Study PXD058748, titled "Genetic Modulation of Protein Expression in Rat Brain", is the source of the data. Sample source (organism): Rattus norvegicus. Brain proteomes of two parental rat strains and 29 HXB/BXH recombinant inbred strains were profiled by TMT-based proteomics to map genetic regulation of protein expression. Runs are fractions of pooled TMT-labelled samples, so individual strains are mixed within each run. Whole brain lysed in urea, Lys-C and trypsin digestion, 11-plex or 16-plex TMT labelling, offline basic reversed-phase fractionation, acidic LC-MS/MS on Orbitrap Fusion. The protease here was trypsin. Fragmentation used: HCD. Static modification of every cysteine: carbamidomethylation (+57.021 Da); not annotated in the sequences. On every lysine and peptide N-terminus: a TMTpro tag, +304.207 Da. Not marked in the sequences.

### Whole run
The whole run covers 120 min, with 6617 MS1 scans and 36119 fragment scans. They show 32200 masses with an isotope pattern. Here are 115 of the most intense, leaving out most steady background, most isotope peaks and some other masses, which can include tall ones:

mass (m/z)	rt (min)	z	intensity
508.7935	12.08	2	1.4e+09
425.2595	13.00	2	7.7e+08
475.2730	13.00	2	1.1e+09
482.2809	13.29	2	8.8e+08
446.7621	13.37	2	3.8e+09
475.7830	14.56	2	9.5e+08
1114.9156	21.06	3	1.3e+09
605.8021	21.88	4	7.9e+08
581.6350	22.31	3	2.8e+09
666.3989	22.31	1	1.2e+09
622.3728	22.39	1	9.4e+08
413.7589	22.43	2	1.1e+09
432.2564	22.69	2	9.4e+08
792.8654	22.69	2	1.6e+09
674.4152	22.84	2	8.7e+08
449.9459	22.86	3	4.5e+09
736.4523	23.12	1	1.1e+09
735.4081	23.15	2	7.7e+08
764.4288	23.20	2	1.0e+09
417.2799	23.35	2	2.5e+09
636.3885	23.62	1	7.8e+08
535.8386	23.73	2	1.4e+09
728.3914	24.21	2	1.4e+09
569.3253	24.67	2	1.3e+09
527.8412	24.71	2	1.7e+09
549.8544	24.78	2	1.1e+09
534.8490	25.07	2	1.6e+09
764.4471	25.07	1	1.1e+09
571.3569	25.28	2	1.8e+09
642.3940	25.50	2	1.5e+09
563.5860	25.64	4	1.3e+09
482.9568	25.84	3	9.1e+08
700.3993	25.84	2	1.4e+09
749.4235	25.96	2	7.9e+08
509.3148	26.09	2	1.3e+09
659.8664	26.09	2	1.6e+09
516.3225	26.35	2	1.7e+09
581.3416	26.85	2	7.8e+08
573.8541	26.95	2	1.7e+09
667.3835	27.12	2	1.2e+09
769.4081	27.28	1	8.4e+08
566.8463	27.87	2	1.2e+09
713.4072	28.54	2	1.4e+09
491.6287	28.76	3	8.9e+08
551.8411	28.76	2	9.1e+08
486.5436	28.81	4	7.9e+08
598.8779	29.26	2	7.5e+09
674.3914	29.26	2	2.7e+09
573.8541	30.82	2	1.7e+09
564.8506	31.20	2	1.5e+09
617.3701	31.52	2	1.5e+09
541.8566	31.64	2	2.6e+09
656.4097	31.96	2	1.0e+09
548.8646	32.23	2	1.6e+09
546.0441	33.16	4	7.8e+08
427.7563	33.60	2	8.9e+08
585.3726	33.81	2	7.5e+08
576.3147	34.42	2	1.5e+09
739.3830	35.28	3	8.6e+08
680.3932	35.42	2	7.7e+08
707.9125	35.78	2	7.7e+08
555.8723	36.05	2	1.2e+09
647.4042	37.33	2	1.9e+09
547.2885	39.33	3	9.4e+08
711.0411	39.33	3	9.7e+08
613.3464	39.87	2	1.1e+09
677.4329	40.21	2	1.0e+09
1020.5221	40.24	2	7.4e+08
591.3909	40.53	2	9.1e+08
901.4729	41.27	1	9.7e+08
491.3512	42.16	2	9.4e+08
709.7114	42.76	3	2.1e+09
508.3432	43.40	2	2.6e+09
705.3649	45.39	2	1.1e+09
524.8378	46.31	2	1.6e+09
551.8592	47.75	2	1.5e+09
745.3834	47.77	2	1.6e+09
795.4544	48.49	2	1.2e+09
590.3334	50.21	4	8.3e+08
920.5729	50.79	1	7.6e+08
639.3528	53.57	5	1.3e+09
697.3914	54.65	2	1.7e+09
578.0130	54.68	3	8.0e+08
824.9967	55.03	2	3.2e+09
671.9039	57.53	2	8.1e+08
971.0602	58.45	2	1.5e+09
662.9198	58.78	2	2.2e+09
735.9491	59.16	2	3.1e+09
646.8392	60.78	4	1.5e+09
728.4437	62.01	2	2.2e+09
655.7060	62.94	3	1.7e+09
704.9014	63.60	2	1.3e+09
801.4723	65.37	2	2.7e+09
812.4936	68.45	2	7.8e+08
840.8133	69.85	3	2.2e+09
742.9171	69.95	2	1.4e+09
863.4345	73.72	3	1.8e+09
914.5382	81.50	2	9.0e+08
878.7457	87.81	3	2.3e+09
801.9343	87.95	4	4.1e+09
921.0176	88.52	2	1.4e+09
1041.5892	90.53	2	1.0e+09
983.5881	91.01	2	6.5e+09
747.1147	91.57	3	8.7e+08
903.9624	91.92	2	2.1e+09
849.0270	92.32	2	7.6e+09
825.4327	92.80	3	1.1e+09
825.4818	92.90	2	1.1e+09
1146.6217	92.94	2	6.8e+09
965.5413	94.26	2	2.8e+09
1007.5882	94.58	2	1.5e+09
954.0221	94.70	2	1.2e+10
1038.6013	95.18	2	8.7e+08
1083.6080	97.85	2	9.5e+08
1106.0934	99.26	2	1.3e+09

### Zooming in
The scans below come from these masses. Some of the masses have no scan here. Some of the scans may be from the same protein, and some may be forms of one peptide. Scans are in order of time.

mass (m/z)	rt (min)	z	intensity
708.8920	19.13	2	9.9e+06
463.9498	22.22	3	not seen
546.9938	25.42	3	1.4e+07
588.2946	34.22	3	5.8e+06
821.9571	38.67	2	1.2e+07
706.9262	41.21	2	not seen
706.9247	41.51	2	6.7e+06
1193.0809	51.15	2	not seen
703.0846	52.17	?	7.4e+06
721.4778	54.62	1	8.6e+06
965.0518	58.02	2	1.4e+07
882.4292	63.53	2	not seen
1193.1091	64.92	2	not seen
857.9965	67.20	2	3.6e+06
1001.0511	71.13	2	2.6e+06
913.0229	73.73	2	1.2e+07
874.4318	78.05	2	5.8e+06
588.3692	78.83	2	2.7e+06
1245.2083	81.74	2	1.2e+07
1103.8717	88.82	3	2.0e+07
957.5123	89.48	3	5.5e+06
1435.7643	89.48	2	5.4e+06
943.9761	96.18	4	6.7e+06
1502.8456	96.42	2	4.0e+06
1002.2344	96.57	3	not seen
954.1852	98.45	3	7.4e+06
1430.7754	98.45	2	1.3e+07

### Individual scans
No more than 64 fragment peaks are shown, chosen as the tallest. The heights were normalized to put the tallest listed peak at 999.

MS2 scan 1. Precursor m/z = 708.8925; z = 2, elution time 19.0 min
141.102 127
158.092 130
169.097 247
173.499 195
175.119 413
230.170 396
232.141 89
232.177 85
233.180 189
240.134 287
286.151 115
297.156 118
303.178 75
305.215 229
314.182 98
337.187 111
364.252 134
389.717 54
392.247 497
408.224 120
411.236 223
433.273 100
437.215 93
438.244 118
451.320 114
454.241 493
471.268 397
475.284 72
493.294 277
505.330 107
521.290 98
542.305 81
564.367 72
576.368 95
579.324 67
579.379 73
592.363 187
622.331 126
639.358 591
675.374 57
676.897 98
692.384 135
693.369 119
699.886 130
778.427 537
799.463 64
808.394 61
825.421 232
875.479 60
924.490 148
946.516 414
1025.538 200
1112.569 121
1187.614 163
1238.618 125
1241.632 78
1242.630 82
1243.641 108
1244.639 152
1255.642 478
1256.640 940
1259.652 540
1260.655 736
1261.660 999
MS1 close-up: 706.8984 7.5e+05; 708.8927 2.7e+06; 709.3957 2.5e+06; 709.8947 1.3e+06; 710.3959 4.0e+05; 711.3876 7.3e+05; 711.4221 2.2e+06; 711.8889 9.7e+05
Best hit: STVDAPAPAAGR
Match confidence: 0.99
Identified fragments: 141.102 internal AP-28 | 158.092 y1-17 | 169.097 internal AP | 175.119 y1 | 232.141 y2 | 240.134 internal APA | 286.151 y3-17 | 297.156 internal PAAG | 303.178 y3 | 305.215 whole tag | 337.187 internal APAP | 364.252 a1 | 392.247 b1 | 408.224 internal PAPAA | 454.241 y5-17 | 471.268 y5 | 475.284 b2-18 | 493.294 b2 | 542.305 y6 | 564.367 a3 | 592.363 b3 | 622.331 y7-17 | 639.358 y7 | 693.369 y8-17 | 699.886 precursor-18^2+ | 778.427 b5 | 808.394 y9-17 | 825.421 y9 | 875.479 b6 | 924.490 y10 | 946.516 b7 | 1025.538 y11

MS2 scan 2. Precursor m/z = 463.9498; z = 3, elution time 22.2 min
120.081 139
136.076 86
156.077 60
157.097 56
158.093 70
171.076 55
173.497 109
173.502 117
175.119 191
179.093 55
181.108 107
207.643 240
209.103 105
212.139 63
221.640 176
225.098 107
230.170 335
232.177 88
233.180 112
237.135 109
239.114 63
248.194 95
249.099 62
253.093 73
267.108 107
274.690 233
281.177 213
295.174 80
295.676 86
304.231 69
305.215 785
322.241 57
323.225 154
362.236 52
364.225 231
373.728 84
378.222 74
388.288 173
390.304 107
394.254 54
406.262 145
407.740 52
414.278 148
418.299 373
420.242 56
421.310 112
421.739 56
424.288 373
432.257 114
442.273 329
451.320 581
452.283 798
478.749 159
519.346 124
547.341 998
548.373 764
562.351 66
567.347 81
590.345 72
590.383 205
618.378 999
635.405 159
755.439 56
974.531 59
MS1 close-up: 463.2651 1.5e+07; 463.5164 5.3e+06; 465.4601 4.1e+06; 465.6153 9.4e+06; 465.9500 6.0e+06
Best hit: LEAHSPK
Match confidence: 0.98
Identified fragments: 274.690 y2^2+ | 305.215 whole tag | 378.222 b4^2+ | 390.304 a1 | 418.299 b1 | 421.739 b5^2+ | 451.320 y1 | 519.346 a2 | 547.341 b2 | 548.373 y2 | 590.383 a3 | 618.378 b3 | 635.405 y3 | 755.439 b4

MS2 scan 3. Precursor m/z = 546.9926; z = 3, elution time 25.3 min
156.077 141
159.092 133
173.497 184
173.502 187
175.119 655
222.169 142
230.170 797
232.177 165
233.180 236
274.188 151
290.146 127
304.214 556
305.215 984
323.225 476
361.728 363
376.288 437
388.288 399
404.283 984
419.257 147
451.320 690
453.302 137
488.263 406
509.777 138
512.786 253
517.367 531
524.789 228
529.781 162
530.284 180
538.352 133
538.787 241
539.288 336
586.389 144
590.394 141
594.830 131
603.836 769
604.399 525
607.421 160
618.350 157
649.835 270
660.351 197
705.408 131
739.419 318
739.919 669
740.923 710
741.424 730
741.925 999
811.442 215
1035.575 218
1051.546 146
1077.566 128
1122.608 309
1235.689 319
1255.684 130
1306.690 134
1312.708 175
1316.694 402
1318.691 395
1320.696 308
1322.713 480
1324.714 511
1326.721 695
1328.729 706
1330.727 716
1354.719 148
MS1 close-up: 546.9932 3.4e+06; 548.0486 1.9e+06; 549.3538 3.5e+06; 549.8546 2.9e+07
Best hit: VISPSEDRK
Match confidence: 0.99
Identified fragments: 304.214 y2^2+ | 305.215 whole tag | 361.728 y3^2+ | 376.288 a1 | 404.283 b1 | 451.320 y1 | 509.777 y6-17^2+ | 517.367 b2 | 586.389 b3-18 | 590.394 y2-17 | 594.830 b8^2+ | 604.399 b3 | 607.421 y2 | 618.350 y8^2+ | 1035.575 y6 | 1122.608 y7 | 1235.689 y8

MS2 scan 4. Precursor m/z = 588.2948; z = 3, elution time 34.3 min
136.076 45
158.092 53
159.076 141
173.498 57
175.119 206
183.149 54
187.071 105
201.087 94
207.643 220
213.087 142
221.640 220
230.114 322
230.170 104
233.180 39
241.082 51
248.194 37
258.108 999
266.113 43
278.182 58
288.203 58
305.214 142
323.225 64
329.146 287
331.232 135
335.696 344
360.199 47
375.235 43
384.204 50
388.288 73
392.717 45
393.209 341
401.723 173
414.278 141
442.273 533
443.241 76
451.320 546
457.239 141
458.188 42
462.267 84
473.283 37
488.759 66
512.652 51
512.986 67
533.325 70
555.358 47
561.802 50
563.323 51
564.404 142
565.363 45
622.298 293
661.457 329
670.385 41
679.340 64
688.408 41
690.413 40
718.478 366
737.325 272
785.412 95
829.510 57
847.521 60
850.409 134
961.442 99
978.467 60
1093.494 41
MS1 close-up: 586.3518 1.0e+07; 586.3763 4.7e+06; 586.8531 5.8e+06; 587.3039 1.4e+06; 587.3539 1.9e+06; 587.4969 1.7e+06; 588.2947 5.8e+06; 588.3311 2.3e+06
Best hit: HLDDQLDCSSLR
Match confidence: 0.99
Identified fragments: 158.092 y1-17 | 175.119 y1 | 221.640 b1^2+ | 278.182 b2^2+ | 288.203 y2 | 305.214 whole tag | 335.696 b3^2+ | 375.235 y3 | 384.204 b4-18^2+ | 393.209 b4^2+ | 414.278 a1 | 442.273 b1 | 457.239 b5^2+ | 462.267 y4 | 555.358 b2 | 622.298 y5 | 670.385 b3 | 737.325 y6 | 785.412 b4 | 850.409 y7 | 961.442 y8-17 | 978.467 y8 | 1093.494 y9

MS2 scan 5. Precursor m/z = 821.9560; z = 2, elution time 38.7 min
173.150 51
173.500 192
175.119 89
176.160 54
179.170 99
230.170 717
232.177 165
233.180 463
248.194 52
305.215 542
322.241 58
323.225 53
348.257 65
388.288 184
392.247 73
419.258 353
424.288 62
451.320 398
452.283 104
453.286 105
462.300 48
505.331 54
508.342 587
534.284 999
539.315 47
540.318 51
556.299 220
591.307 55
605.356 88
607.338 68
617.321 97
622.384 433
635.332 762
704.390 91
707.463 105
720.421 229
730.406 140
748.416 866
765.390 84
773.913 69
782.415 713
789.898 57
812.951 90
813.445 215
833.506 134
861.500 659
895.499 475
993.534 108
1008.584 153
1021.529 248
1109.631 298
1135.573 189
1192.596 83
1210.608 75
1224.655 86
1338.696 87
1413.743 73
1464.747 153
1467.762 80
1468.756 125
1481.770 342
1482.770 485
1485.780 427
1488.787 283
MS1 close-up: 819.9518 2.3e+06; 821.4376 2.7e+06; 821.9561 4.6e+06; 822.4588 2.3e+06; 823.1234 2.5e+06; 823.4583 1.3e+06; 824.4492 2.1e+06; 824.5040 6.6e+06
Best hit: NDTLLCNGK
Match confidence: 0.99
Identified fragments: 305.215 whole tag | 419.258 b1 | 451.320 y1 | 508.342 y2 | 534.284 b2 | 605.356 y3-17 | 607.338 a3 | 617.321 b3-18 | 622.384 y3 | 635.332 b3 | 720.421 a4 | 730.406 b4-18 | 748.416 b4 | 765.390 y4-17 | 782.415 y4 | 812.951 precursor-18^2+ | 813.445 precursor-17^2+ | 833.506 a5 | 861.500 b5 | 895.499 y5 | 993.534 a6 | 1008.584 y6 | 1021.529 b6 | 1109.631 y7 | 1135.573 b7 | 1192.596 b8 | 1224.655 y8

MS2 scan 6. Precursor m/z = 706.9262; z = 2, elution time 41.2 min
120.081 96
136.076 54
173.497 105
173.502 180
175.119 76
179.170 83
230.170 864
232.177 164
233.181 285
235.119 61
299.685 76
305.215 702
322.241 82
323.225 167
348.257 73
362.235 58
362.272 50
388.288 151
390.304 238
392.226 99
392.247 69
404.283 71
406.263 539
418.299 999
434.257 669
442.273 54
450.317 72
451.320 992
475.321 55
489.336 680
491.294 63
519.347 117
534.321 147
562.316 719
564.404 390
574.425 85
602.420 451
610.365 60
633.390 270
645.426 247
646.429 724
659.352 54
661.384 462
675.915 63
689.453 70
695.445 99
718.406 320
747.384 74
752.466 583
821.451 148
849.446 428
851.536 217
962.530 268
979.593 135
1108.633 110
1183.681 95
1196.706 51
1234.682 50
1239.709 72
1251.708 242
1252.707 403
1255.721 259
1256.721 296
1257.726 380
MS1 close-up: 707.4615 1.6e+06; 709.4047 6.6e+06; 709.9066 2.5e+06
Best hit: EQVGMIK
Match confidence: 0.99
Identified fragments: 305.215 whole tag | 406.263 a1 | 434.257 b1 | 451.320 y1 | 534.321 a2 | 562.316 b2 | 564.404 y2 | 633.390 a3 | 661.384 b3 | 695.445 y3 | 718.406 b4 | 752.466 y4 | 821.451 a5 | 849.446 b5 | 851.536 y5 | 962.530 b6 | 979.593 y6

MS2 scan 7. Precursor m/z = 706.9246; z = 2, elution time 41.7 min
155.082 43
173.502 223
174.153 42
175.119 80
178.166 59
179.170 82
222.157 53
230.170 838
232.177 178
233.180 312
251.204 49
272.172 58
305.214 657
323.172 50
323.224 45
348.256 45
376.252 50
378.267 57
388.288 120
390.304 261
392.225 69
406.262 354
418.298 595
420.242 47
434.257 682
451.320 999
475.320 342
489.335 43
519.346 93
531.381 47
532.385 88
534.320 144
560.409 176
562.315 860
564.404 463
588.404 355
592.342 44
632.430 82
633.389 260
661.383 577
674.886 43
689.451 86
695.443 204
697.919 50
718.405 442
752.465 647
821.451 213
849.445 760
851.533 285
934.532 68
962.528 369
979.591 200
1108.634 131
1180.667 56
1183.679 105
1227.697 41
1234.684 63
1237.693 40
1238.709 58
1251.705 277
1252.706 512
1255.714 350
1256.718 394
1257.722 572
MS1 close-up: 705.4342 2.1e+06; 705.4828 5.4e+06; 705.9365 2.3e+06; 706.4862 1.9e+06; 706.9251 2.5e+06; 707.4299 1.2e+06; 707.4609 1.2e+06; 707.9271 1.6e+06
The same precursor as scan 6. The peaks in common include that scan's b5, b6, y1, y2, y3, y4, y5 and y6.
Best hit: EQVGMIK
Match confidence: 0.99
Identified fragments: 305.214 whole tag | 406.262 a1 | 434.257 b1 | 451.320 y1 | 534.320 a2 | 562.315 b2 | 564.404 y2 | 633.389 a3 | 661.383 b3 | 695.443 y3 | 697.919 precursor-18^2+ | 718.405 b4 | 752.465 y4 | 821.451 a5 | 849.445 b5 | 851.533 y5 | 934.532 a6 | 962.528 b6 | 979.591 y6

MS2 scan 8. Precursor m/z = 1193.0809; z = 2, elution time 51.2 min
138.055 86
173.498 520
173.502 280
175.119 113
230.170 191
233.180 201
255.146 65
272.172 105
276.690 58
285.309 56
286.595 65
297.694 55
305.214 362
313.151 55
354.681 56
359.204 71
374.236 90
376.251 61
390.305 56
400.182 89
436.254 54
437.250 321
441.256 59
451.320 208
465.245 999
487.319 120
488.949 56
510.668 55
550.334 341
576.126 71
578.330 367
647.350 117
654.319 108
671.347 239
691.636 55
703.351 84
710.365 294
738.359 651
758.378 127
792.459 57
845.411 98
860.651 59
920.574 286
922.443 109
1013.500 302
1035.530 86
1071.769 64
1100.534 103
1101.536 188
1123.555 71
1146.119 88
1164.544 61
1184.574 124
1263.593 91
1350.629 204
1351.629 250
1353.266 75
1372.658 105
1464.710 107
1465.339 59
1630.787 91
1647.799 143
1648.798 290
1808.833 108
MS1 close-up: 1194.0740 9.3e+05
Best hit: CICPSLSYSPASSPQSSPR
Match confidence: 0.99
Identified fragments: 175.119 y1 | 255.146 y2-17 | 272.172 y2 | 305.214 whole tag | 313.151 internal SPQ | 359.204 y3 | 400.182 internal SSPQ | 437.250 a1 | 465.245 b1 | 550.334 a2 | 578.330 b2 | 654.319 y6-17 | 671.347 y6 | 710.365 a3 | 738.359 b3 | 758.378 y7 | 845.411 y8 | 922.443 b5 | 1013.500 y10 | 1035.530 b6 | 1100.534 y11 | 1184.574 precursor-17^2+ | 1263.593 y12 | 1350.629 y13 | 1351.629 y13 isotope | 1372.658 b9 | 1647.799 y16

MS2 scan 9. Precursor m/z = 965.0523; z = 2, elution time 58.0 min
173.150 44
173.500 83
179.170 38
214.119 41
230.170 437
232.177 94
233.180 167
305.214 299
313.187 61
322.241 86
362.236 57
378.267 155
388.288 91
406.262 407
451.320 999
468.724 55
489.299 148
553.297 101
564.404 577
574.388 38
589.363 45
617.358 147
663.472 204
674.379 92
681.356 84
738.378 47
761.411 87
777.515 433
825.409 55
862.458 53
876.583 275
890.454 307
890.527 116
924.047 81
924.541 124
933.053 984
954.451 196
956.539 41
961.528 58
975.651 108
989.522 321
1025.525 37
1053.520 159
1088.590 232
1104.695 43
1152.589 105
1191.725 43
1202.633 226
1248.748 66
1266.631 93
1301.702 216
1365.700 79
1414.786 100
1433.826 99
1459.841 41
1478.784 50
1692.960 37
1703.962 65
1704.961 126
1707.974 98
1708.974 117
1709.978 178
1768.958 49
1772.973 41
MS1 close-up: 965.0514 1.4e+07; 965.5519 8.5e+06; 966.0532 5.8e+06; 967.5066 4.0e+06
Best hit: TM(ox)QGSEVVNVLK
Match confidence: 0.99
Identified fragments: 214.119 internal VN | 305.214 whole tag | 313.187 internal VVN | 378.267 a1 | 406.262 b1 | 451.320 y1 | 489.299 b2-64 | 553.297 b2 | 564.404 y2 | 617.358 b3-64 | 663.472 y3 | 674.379 b4-64 | 681.356 b3 | 738.378 b4 | 761.411 b5-64 | 777.515 y4 | 825.409 b5 | 876.583 y5 | 890.454 b6-64 | 933.053 precursor-64^2+ | 954.451 b6 | 956.539 precursor-17^2+ | 975.651 y6 | 989.522 b7-64 | 1025.525 a7 | 1053.520 b7 | 1088.590 b8-64 | 1104.695 y7 | 1152.589 b8 | 1191.725 y8 | 1202.633 b9-64 | 1248.748 y9 | 1266.631 b9 | 1301.702 b10-64 | 1365.700 b10 | 1414.786 b11-64 | 1459.841 y11-64 | 1478.784 b11

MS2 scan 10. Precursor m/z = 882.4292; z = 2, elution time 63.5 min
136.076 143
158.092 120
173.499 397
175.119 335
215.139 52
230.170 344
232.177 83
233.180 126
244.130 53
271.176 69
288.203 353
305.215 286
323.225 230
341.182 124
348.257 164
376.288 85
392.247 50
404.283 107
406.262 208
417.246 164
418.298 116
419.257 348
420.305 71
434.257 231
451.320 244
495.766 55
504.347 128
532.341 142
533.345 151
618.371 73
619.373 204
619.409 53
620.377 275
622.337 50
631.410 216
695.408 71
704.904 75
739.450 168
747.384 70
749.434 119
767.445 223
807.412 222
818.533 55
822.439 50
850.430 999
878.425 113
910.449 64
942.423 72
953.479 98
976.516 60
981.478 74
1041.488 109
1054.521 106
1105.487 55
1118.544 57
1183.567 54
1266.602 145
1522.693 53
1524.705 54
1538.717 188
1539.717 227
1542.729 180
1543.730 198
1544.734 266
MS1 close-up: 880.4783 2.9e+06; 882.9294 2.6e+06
Best hit: EM(ox)ETMYIEELR
Match confidence: 0.99
Identified fragments: 136.076 imm(Y) | 158.092 y1-17 | 175.119 y1 | 271.176 y2-17 | 288.203 y2 | 305.215 whole tag | 406.262 a1 | 417.246 y3 | 434.257 b1 | 747.384 b4-64 | 822.439 y6 | 850.430 precursor-64^2+ | 878.425 b5-64 | 942.423 b5 | 953.479 y7 | 1041.488 b6-64 | 1054.521 y8 | 1105.487 b6 | 1183.567 y9 | 1266.602 y10-64

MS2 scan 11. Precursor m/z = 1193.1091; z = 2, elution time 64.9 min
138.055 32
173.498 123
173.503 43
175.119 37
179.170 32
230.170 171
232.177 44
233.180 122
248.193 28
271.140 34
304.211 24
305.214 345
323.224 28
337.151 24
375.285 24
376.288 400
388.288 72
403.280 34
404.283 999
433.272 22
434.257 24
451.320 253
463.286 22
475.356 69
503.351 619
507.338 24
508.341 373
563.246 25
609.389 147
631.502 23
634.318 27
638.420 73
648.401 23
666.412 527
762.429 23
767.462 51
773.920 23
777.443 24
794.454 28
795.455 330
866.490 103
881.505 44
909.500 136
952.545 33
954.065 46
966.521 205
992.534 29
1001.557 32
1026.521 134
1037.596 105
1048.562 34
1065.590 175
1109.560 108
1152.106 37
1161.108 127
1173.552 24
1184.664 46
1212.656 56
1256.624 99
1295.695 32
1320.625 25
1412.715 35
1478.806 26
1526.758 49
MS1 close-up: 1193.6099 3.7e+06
Best hit: VVYENGVFM(ox)CAEGTGK
Match confidence: 0.99
Identified fragments: 271.140 internal NGV | 305.214 whole tag | 376.288 a1 | 404.283 b1 | 451.320 y1 | 475.356 a2 | 503.351 b2 | 508.341 y2 | 609.389 y3 | 638.420 a3 | 648.401 b3-18 | 666.412 b3 | 767.462 a4 | 777.443 b4-18 | 795.455 b4 | 866.490 y6 | 881.505 a5 | 909.500 b5 | 966.521 b6 | 1026.521 y7 | 1037.596 a7 | 1048.562 b7-17 | 1065.590 b7 | 1109.560 y8-64 | 1161.108 precursor-64^2+ | 1173.552 y8 | 1184.664 a8 | 1212.656 b8 | 1256.624 y9-64 | 1295.695 b9-64 | 1320.625 y9 | 1412.715 y11-64 | 1526.758 y12-64

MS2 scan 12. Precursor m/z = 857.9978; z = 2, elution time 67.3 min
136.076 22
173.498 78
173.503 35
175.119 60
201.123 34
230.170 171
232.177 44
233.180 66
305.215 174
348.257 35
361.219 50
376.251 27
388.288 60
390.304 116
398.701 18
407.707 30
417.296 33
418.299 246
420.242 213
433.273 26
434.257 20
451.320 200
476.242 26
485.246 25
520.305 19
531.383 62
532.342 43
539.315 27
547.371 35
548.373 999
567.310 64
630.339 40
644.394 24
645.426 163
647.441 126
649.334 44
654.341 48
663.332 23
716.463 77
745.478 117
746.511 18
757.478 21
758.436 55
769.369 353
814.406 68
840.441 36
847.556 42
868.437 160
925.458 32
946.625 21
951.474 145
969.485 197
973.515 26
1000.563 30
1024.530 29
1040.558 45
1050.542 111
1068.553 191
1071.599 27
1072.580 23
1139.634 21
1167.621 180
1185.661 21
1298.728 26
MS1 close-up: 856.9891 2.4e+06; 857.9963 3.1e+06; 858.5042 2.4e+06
Best hit: DFSDVTVVPK
Match confidence: 0.99
Identified fragments: 201.123 internal VT | 305.215 whole tag | 420.242 b1 | 451.320 y1 | 539.315 a2 | 548.373 y2 | 567.310 b2 | 647.441 y3 | 654.341 b3 | 746.511 y4 | 769.369 b4 | 840.441 a5 | 847.556 y5 | 868.437 b5 | 946.625 y6 | 951.474 b6-18 | 969.485 b6 | 1040.558 a7 | 1050.542 b7-18 | 1068.553 b7 | 1139.634 a8 | 1167.621 b8

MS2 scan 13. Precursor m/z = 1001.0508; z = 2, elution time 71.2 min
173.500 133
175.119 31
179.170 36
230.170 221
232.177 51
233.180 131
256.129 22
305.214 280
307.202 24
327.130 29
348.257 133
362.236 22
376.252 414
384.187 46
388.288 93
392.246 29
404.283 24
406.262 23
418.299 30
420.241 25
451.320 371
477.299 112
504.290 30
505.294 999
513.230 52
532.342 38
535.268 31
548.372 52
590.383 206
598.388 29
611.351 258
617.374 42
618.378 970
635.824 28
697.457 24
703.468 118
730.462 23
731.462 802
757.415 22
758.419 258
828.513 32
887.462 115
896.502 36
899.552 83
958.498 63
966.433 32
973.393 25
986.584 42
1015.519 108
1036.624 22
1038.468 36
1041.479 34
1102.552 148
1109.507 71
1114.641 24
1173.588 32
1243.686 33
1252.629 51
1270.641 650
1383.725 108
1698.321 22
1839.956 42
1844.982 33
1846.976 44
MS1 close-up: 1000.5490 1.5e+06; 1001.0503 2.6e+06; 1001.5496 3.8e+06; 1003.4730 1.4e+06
Best hit: AEILPASGAEFCK
Match confidence: 0.99
Identified fragments: 256.129 internal PAS | 305.214 whole tag | 348.257 a1 | 376.252 b1 | 384.187 internal PASGA | 451.320 y1 | 477.299 a2 | 505.294 b2 | 513.230 internal PASGAE | 590.383 a3 | 611.351 y2 | 618.378 b3 | 635.824 y9^2+ | 703.468 a4 | 731.462 b4 | 758.419 y3 | 828.513 b5 | 887.462 y4 | 899.552 b6 | 958.498 y5 | 986.584 b7 | 1015.519 y6 | 1102.552 y7 | 1114.641 b9 | 1173.588 y8 | 1243.686 b10 | 1252.629 y9-18 | 1270.641 y9 | 1383.725 y10

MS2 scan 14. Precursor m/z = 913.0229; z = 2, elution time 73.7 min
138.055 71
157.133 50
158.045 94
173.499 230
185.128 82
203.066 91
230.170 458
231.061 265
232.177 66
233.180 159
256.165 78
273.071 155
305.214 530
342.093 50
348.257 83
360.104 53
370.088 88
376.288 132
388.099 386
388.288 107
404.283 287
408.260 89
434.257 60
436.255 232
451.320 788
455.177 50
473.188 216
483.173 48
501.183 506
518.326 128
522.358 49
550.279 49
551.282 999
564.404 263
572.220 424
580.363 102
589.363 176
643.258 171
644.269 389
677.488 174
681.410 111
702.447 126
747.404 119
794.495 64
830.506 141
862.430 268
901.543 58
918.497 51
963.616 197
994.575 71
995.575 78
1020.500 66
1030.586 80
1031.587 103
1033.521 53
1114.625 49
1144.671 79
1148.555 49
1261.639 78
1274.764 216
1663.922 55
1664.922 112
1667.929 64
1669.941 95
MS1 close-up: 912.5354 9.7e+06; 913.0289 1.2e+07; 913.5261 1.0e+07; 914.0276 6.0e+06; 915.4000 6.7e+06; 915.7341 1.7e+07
Best hit: MDPVDGTQLLK
Match confidence: 0.99
Identified fragments: 305.214 whole tag | 408.260 a1 | 436.255 b1 | 451.320 y1 | 551.282 b2 | 564.404 y2 | 589.363 y8^2+ | 677.488 y3 | 747.404 b4 | 862.430 b5 | 963.616 y6 | 1020.500 b7 | 1148.555 b8 | 1261.639 b9 | 1274.764 y9
Likely also present: VNALQAELTEK [z=2] - 518.326 b2 | 580.363 y2 | 681.410 y3 | 702.447 b4 | 794.495 y4 | 830.506 b5 | 901.543 b6 | 994.575 y6 | 1030.586 b7

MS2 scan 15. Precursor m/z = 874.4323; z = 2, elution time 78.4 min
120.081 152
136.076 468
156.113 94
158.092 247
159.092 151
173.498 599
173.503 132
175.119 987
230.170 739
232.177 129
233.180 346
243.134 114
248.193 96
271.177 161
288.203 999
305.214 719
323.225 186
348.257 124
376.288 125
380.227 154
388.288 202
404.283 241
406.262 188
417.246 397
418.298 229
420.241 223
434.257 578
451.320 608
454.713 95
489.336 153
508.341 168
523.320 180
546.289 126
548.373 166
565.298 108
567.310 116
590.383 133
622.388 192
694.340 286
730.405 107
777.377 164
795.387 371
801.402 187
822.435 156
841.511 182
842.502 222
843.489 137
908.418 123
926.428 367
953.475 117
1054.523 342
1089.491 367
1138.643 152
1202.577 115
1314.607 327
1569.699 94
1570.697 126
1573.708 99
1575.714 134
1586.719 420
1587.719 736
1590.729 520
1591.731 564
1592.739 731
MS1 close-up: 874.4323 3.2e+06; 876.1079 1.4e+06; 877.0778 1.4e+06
Relative to scan 10, this peptide measures about 15.99 Da lighter. The peaks in common include that scan's b1, y1, y2, y3, y6, y7 and y8. Moved by the same mass: scan 10's b5 to 926.428, b6 to 1089.491.
Best hit: EMETMYIEELR
Match confidence: 0.99
Identified fragments: 136.076 imm(Y) | 158.092 y1-17 | 175.119 y1 | 271.177 y2-17 | 288.203 y2 | 305.214 whole tag | 406.262 a1 | 417.246 y3 | 434.257 b1 | 546.289 y4 | 565.298 b2 | 694.340 b3 | 777.377 b4-18 | 795.387 b4 | 822.435 y6 | 908.418 b5-18 | 926.428 b5 | 953.475 y7 | 1054.523 y8 | 1089.491 b6 | 1202.577 b7 | 1314.607 y10

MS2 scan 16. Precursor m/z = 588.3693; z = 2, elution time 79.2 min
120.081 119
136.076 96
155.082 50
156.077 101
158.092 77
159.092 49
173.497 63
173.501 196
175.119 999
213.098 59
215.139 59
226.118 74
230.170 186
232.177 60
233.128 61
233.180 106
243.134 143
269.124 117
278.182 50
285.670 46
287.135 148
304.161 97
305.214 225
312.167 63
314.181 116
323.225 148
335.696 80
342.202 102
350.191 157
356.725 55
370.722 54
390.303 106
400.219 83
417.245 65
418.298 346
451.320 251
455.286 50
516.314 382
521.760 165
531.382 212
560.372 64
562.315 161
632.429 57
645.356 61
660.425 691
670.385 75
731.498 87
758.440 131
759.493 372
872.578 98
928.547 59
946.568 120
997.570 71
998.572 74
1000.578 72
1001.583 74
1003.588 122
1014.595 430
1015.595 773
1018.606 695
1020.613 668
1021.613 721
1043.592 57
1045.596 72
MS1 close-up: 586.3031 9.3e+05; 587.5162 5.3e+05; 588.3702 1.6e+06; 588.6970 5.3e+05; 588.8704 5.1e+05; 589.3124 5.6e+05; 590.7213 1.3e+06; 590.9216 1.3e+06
Best hit: LLEVIER
Match confidence: 0.99
Identified fragments: 158.092 y1-17 | 175.119 y1 | 287.135 y2-17 | 304.161 y2 | 305.214 whole tag | 342.202 internal LEV | 370.722 y6-18^2+ | 390.303 a1 | 400.219 y3-17 | 417.245 y3 | 418.298 b1 | 455.286 internal LEVI | 516.314 y4 | 531.382 b2 | 632.429 a3 | 645.356 y5 | 660.425 b3 | 731.498 a4 | 758.440 y6 | 759.493 b4 | 872.578 b5

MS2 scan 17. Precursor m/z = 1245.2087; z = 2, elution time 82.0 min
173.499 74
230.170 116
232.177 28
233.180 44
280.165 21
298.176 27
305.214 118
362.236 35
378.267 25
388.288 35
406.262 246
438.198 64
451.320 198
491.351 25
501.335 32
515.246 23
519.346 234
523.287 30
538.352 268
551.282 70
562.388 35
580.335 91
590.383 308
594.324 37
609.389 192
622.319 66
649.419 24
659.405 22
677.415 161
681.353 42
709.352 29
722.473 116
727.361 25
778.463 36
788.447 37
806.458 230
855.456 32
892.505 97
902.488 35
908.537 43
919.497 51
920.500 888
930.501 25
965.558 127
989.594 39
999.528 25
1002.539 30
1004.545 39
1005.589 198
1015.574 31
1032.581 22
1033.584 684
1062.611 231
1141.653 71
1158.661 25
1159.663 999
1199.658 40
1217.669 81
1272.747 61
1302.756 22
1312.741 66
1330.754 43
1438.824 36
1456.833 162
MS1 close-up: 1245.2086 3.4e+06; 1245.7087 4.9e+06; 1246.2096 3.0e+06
Best hit: TLASENIPSLPPGGELASK
Match confidence: 0.99
Identified fragments: 280.165 internal IPS-18 | 298.176 internal IPS | 305.214 whole tag | 378.267 a1 | 406.262 b1 | 438.198 internal PPGGE | 451.320 y1 | 491.351 a2 | 501.335 b2-18 | 519.346 b2 | 538.352 y2 | 551.282 internal PPGGEL | 562.388 a3 | 580.335 y9^2+ | 590.383 b3 | 609.389 y3 | 649.419 a4 | 659.405 b4-18 | 677.415 b4 | 722.473 y4 | 778.463 a5 | 788.447 b5-18 | 806.458 b5 | 892.505 a6 | 902.488 b6-18 | 908.537 y6 | 920.500 b6 | 965.558 y7 | 1005.589 a7 | 1015.574 b7-18 | 1033.584 b7 | 1062.611 y8 | 1141.653 y9-18 | 1159.663 y9 | 1199.658 b9-18 | 1217.669 b9 | 1272.747 y10 | 1302.756 a10 | 1312.741 b10-18 | 1330.754 b10 | 1438.824 y12-18 | 1456.833 y12

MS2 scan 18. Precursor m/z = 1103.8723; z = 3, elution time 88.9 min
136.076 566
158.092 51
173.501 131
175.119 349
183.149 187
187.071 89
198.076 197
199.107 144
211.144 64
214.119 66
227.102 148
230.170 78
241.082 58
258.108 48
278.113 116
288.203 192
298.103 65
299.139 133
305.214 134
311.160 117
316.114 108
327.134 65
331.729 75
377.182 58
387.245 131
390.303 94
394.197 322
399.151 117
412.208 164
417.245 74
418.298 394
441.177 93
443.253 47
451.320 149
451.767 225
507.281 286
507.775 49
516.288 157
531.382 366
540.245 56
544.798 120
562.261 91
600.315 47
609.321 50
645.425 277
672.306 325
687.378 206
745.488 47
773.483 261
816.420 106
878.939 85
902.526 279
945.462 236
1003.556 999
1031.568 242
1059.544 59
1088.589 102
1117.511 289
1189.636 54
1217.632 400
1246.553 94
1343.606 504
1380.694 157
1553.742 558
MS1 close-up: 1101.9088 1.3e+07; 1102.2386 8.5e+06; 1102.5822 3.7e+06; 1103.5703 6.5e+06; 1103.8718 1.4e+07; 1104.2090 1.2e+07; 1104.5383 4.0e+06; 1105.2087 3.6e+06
Best hit: LLNQEEGEYYNVPIPEGDEEGNVELR
Match confidence: 0.99
Identified fragments: 136.076 imm(Y) | 158.092 y1-17 | 175.119 y1 | 183.149 internal PI-28 | 187.071 internal EG | 199.107 internal PE-28 | 211.144 internal PI | 214.119 internal NV | 227.102 internal PE | 258.108 internal QE | 278.113 internal YN | 288.203 y2 | 298.103 internal EEG-18 | 299.139 internal YY-28 | 305.214 whole tag | 316.114 internal EEG | 327.134 internal YY | 377.182 internal YNV | 390.303 a1 | 399.151 internal PEGD | 417.245 y3 | 418.298 b1 | 441.177 internal YYN | 531.382 b2 | 540.245 internal YYNV | 645.425 b3 | 672.306 y12^2+ | 687.378 y6 | 745.488 a4 | 773.483 b4 | 816.420 y7 | 902.526 b5 | 945.462 y8 | 1031.568 b6 | 1088.589 b7 | 1117.511 y10 | 1189.636 a8 | 1217.632 b8 | 1246.553 y11 | 1343.606 y12 | 1380.694 b9 | 1553.742 y14

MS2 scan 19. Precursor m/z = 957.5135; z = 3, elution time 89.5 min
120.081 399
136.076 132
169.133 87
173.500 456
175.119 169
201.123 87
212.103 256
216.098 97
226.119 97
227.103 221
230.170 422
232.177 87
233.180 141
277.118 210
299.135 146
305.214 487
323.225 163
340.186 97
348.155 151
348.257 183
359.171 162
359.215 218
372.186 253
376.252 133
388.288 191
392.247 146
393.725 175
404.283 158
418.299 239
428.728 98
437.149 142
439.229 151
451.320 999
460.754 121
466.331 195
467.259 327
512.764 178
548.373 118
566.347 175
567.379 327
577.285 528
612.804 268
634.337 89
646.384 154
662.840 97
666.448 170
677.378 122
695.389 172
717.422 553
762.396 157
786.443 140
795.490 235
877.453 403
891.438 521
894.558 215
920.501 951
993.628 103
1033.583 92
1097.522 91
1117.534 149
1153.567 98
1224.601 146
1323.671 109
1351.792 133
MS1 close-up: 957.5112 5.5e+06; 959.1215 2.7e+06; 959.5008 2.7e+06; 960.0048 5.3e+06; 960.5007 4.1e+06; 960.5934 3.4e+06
Best hit: INNACFEAVVVTNTIPQEDK
Match confidence: 0.99
Identified fragments: 120.081 imm(F) | 305.214 whole tag | 348.155 internal FEA | 418.299 b1 | 437.149 internal CFE | 451.320 y1 | 460.754 y5^2+ | 566.347 y2 | 646.384 b3 | 677.378 y3-18 | 695.389 y3 | 717.422 b4 | 877.453 b5 | 920.501 y5 | 1033.583 y6 | 1153.567 b7 | 1224.601 b8 | 1323.671 b9

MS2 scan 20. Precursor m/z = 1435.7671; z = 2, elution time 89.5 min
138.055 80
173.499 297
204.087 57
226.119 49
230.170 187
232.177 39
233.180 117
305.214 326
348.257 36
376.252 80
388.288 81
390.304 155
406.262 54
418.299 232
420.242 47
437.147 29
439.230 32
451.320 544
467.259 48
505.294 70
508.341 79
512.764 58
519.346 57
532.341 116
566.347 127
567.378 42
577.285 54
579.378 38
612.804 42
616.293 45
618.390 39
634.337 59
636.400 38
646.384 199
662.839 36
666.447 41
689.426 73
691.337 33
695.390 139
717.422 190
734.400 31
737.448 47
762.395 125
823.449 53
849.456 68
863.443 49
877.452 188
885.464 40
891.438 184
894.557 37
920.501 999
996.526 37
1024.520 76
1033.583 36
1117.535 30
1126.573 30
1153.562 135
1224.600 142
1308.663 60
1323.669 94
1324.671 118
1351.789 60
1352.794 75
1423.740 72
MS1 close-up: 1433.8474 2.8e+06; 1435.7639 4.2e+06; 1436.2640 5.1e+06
Same neutral mass as scan 19, at another charge and at about the same time. Shared peaks include that scan's b7, b8, b9, y1, y2, y3, y5 and y6.
Best hit: INNACFEAVVVTNTIPQEDK
Match confidence: 0.99
Identified fragments: 226.119 internal PQ | 305.214 whole tag | 390.304 a1 | 418.299 b1 | 437.147 internal CFE | 451.320 y1 | 532.341 b2 | 566.347 y2 | 618.390 a3 | 646.384 b3 | 689.426 a4 | 695.390 y3 | 717.422 b4 | 823.449 y4 | 849.456 a5 | 877.452 b5 | 920.501 y5 | 996.526 a6 | 1024.520 b6 | 1033.583 y6 | 1153.562 b7 | 1224.600 b8 | 1323.669 b9 | 1324.671 b9 isotope

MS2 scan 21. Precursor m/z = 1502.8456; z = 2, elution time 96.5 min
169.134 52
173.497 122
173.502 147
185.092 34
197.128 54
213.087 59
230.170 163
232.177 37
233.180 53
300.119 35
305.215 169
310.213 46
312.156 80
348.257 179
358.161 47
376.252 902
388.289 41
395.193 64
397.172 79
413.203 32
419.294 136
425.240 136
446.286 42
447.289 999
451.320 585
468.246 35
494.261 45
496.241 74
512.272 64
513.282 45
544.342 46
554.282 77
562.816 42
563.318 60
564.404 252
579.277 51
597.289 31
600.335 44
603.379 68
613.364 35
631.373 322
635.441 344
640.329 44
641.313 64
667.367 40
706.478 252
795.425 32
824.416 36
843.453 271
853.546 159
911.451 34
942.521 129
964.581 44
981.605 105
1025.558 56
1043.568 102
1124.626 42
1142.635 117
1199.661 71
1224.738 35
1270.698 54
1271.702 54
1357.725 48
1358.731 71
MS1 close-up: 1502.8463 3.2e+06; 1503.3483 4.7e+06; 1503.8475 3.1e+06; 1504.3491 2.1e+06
Best hit: AAPSPDVTVGASPVLDEIQFAALK
Match confidence: 0.99
Identified fragments: 169.134 internal PV-28 | 185.092 internal PS | 197.128 internal PV | 213.087 internal PD | 300.119 internal SPD | 305.215 whole tag | 310.213 internal PVL | 312.156 internal PDV | 348.257 a1 | 358.161 internal LDE | 376.252 b1 | 397.172 internal PSPD | 413.203 internal PDVT | 419.294 a2 | 425.240 internal PVLD | 447.289 b2 | 451.320 y1 | 496.241 internal PSPDV | 512.272 internal PDVTV | 544.342 b3 | 554.282 internal PVLDE | 564.404 y2 | 597.289 internal PSPDVT | 603.379 a4 | 613.364 b4-18 | 631.373 b4 | 635.441 y3 | 667.367 internal PVLDEI | 706.478 y4 | 843.453 b6 | 853.546 y5 | 942.521 b7 | 964.581 y6-17 | 981.605 y6 | 1025.558 b8-18 | 1043.568 b8 | 1124.626 b9-18 | 1142.635 b9 | 1199.661 b10 | 1270.698 b11 | 1271.702 b11 isotope | 1357.725 b12 | 1358.731 b12 isotope

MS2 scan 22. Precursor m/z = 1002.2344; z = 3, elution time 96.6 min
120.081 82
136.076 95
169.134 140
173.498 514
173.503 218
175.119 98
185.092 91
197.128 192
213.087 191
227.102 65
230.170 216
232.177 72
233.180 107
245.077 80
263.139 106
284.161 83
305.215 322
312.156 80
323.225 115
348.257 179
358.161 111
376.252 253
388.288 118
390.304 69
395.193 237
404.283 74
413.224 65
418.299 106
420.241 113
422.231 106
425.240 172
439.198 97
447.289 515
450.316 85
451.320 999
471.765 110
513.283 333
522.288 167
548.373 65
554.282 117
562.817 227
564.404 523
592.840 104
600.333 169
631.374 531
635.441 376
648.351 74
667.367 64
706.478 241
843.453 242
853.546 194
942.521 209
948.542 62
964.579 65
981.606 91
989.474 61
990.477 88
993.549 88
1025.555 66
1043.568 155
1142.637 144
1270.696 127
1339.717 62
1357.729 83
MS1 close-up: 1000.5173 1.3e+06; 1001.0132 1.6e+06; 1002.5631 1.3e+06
The same neutral mass as scan 21, in a different charge state and at about the same time. Shared peaks include scan 21's b11, b12, y1, y2, y3, y4, y5 and y6.
Best hit: AAPSPDVTVGASPVLDEIQFAALK
Match confidence: 0.99
Identified fragments: 120.081 imm(F) | 169.134 internal PV-28 | 185.092 internal PS | 197.128 internal PV | 213.087 internal PD | 245.077 internal DE | 284.161 internal SPV | 305.215 whole tag | 312.156 internal PDV | 348.257 a1 | 358.161 internal LDE | 376.252 b1 | 425.240 internal PVLD | 447.289 b2 | 451.320 y1 | 554.282 internal PVLDE | 564.404 y2 | 631.374 b4 | 635.441 y3 | 667.367 internal PVLDEI | 706.478 y4 | 843.453 b6 | 853.546 y5 | 942.521 b7 | 964.579 y6-17 | 981.606 y6 | 1025.555 b8-18 | 1043.568 b8 | 1142.637 b9 | 1270.696 b11 | 1339.717 b12-18 | 1357.729 b12

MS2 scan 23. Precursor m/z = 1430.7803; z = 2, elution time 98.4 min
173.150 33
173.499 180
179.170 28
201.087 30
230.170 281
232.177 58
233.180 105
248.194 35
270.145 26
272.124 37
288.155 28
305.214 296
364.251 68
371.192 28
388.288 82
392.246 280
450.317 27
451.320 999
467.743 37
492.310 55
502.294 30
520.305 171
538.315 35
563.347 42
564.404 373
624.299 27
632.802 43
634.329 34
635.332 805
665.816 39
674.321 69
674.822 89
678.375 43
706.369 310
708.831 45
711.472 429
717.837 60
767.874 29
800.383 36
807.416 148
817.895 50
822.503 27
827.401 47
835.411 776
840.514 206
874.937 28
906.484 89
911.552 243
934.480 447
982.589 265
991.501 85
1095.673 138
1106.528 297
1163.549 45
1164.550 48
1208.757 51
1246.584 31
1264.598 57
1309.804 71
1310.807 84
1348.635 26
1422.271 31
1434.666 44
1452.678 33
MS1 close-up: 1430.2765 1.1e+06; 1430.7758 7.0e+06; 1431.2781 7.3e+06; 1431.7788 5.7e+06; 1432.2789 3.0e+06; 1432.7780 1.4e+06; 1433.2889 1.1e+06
Best hit: SQDAEVGDGTTSVTLLAAEFLK
Match confidence: 0.99
Identified fragments: 201.087 internal AE | 270.145 internal TSV-18 | 272.124 internal VGD | 288.155 internal TSV | 305.214 whole tag | 364.251 a1 | 392.246 b1 | 451.320 y1 | 492.310 a2 | 502.294 b2-18 | 520.305 b2 | 564.404 y2 | 635.332 b3 | 678.375 a4 | 706.369 b4 | 711.472 y3 | 807.416 a5 | 822.503 y4-18 | 835.411 b5 | 840.514 y4 | 906.484 a6 | 911.552 y5 | 934.480 b6 | 982.589 y6 | 991.501 b7 | 1095.673 y7 | 1106.528 b8 | 1163.549 b9 | 1164.550 b9 isotope | 1208.757 y8 | 1246.584 b10-18 | 1264.598 b10 | 1309.804 y9 | 1310.807 y9 isotope | 1422.271 precursor-17^2+ | 1434.666 b12-18 | 1452.678 b12

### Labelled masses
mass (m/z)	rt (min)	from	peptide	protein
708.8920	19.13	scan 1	STVDAPAPAAGR	Cct7
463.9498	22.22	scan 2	LEAHSPK	Plekha5
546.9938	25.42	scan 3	VISPSEDRK	Prkca
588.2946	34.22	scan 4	HLDDQLDCSSLR	Trappc10
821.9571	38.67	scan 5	NDTLLCNGK	Cadps2
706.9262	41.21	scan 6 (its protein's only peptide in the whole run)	EQVGMIK	Ttbk1 (rests on one peptide)
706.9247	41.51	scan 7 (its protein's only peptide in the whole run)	EQVGMIK	Ttbk1 (rests on one peptide)
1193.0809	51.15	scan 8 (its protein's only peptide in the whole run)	CICPSLSYSPASSPQSSPR	Camkk2 (rests on one peptide)
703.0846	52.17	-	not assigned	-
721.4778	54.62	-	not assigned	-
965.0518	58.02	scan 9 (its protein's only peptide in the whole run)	TM(ox)QGSEVVNVLK	Pdcd6ip (rests on one peptide)
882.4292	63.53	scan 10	EM(ox)ETMYIEELR	Cadps2
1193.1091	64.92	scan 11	VVYENGVFM(ox)CAEGTGK	Dpysl5
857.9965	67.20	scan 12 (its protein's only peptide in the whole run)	DFSDVTVVPK	Dync2i1 (rests on one peptide)
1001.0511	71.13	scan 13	AEILPASGAEFCK	Trappc10
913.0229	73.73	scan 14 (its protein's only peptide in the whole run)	MDPVDGTQLLK	Grm4 (rests on one peptide)
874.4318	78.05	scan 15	EMETMYIEELR	Cadps2
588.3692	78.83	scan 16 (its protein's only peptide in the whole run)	LLEVIER	Nyap1 (rests on one peptide)
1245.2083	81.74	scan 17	TLASENIPSLPPGGELASK	Ppm1a
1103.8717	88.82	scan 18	LLNQEEGEYYNVPIPEGDEEGNVELR	Prkca
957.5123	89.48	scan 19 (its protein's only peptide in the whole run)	INNACFEAVVVTNTIPQEDK	Prps1 (rests on one peptide)
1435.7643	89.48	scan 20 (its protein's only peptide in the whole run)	INNACFEAVVVTNTIPQEDK	Prps1 (rests on one peptide)
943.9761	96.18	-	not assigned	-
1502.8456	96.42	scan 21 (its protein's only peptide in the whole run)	AAPSPDVTVGASPVLDEIQFAALK	Sugp2 (rests on one peptide)
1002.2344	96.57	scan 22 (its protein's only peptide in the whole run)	AAPSPDVTVGASPVLDEIQFAALK	Sugp2 (rests on one peptide)
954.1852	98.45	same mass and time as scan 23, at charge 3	SQDAEVGDGTTSVTLLAAEFLK	Cct7
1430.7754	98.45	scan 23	SQDAEVGDGTTSVTLLAAEFLK	Cct7

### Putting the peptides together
- Scans 1 and 23: 2 peptides of T-complex protein 1 subunit eta (Cct7, A0A8I6AR12). These scans cover residues 85-106 and 525-536 of its 544 residues.
- Scans 3 and 18: 2 peptides of Protein kinase C alpha type (Prkca, P05696). These scans cover residues 277-302 and 317-325 of its 672 residues.
- Scans 4 and 13: 2 peptides of Trafficking protein particle complex subunit 10 (Trappc10, F1MAQ4). These scans cover residues 1063-1075 and 1194-1205 of its 1259 residues.
- Scans 5, 10 and 15: 2 peptides of Calcium dependent secretion activator 2 (Cadps2, A0A8I6GDI0). These scans cover residues 303-313 and 925-933 of its 1307 residues.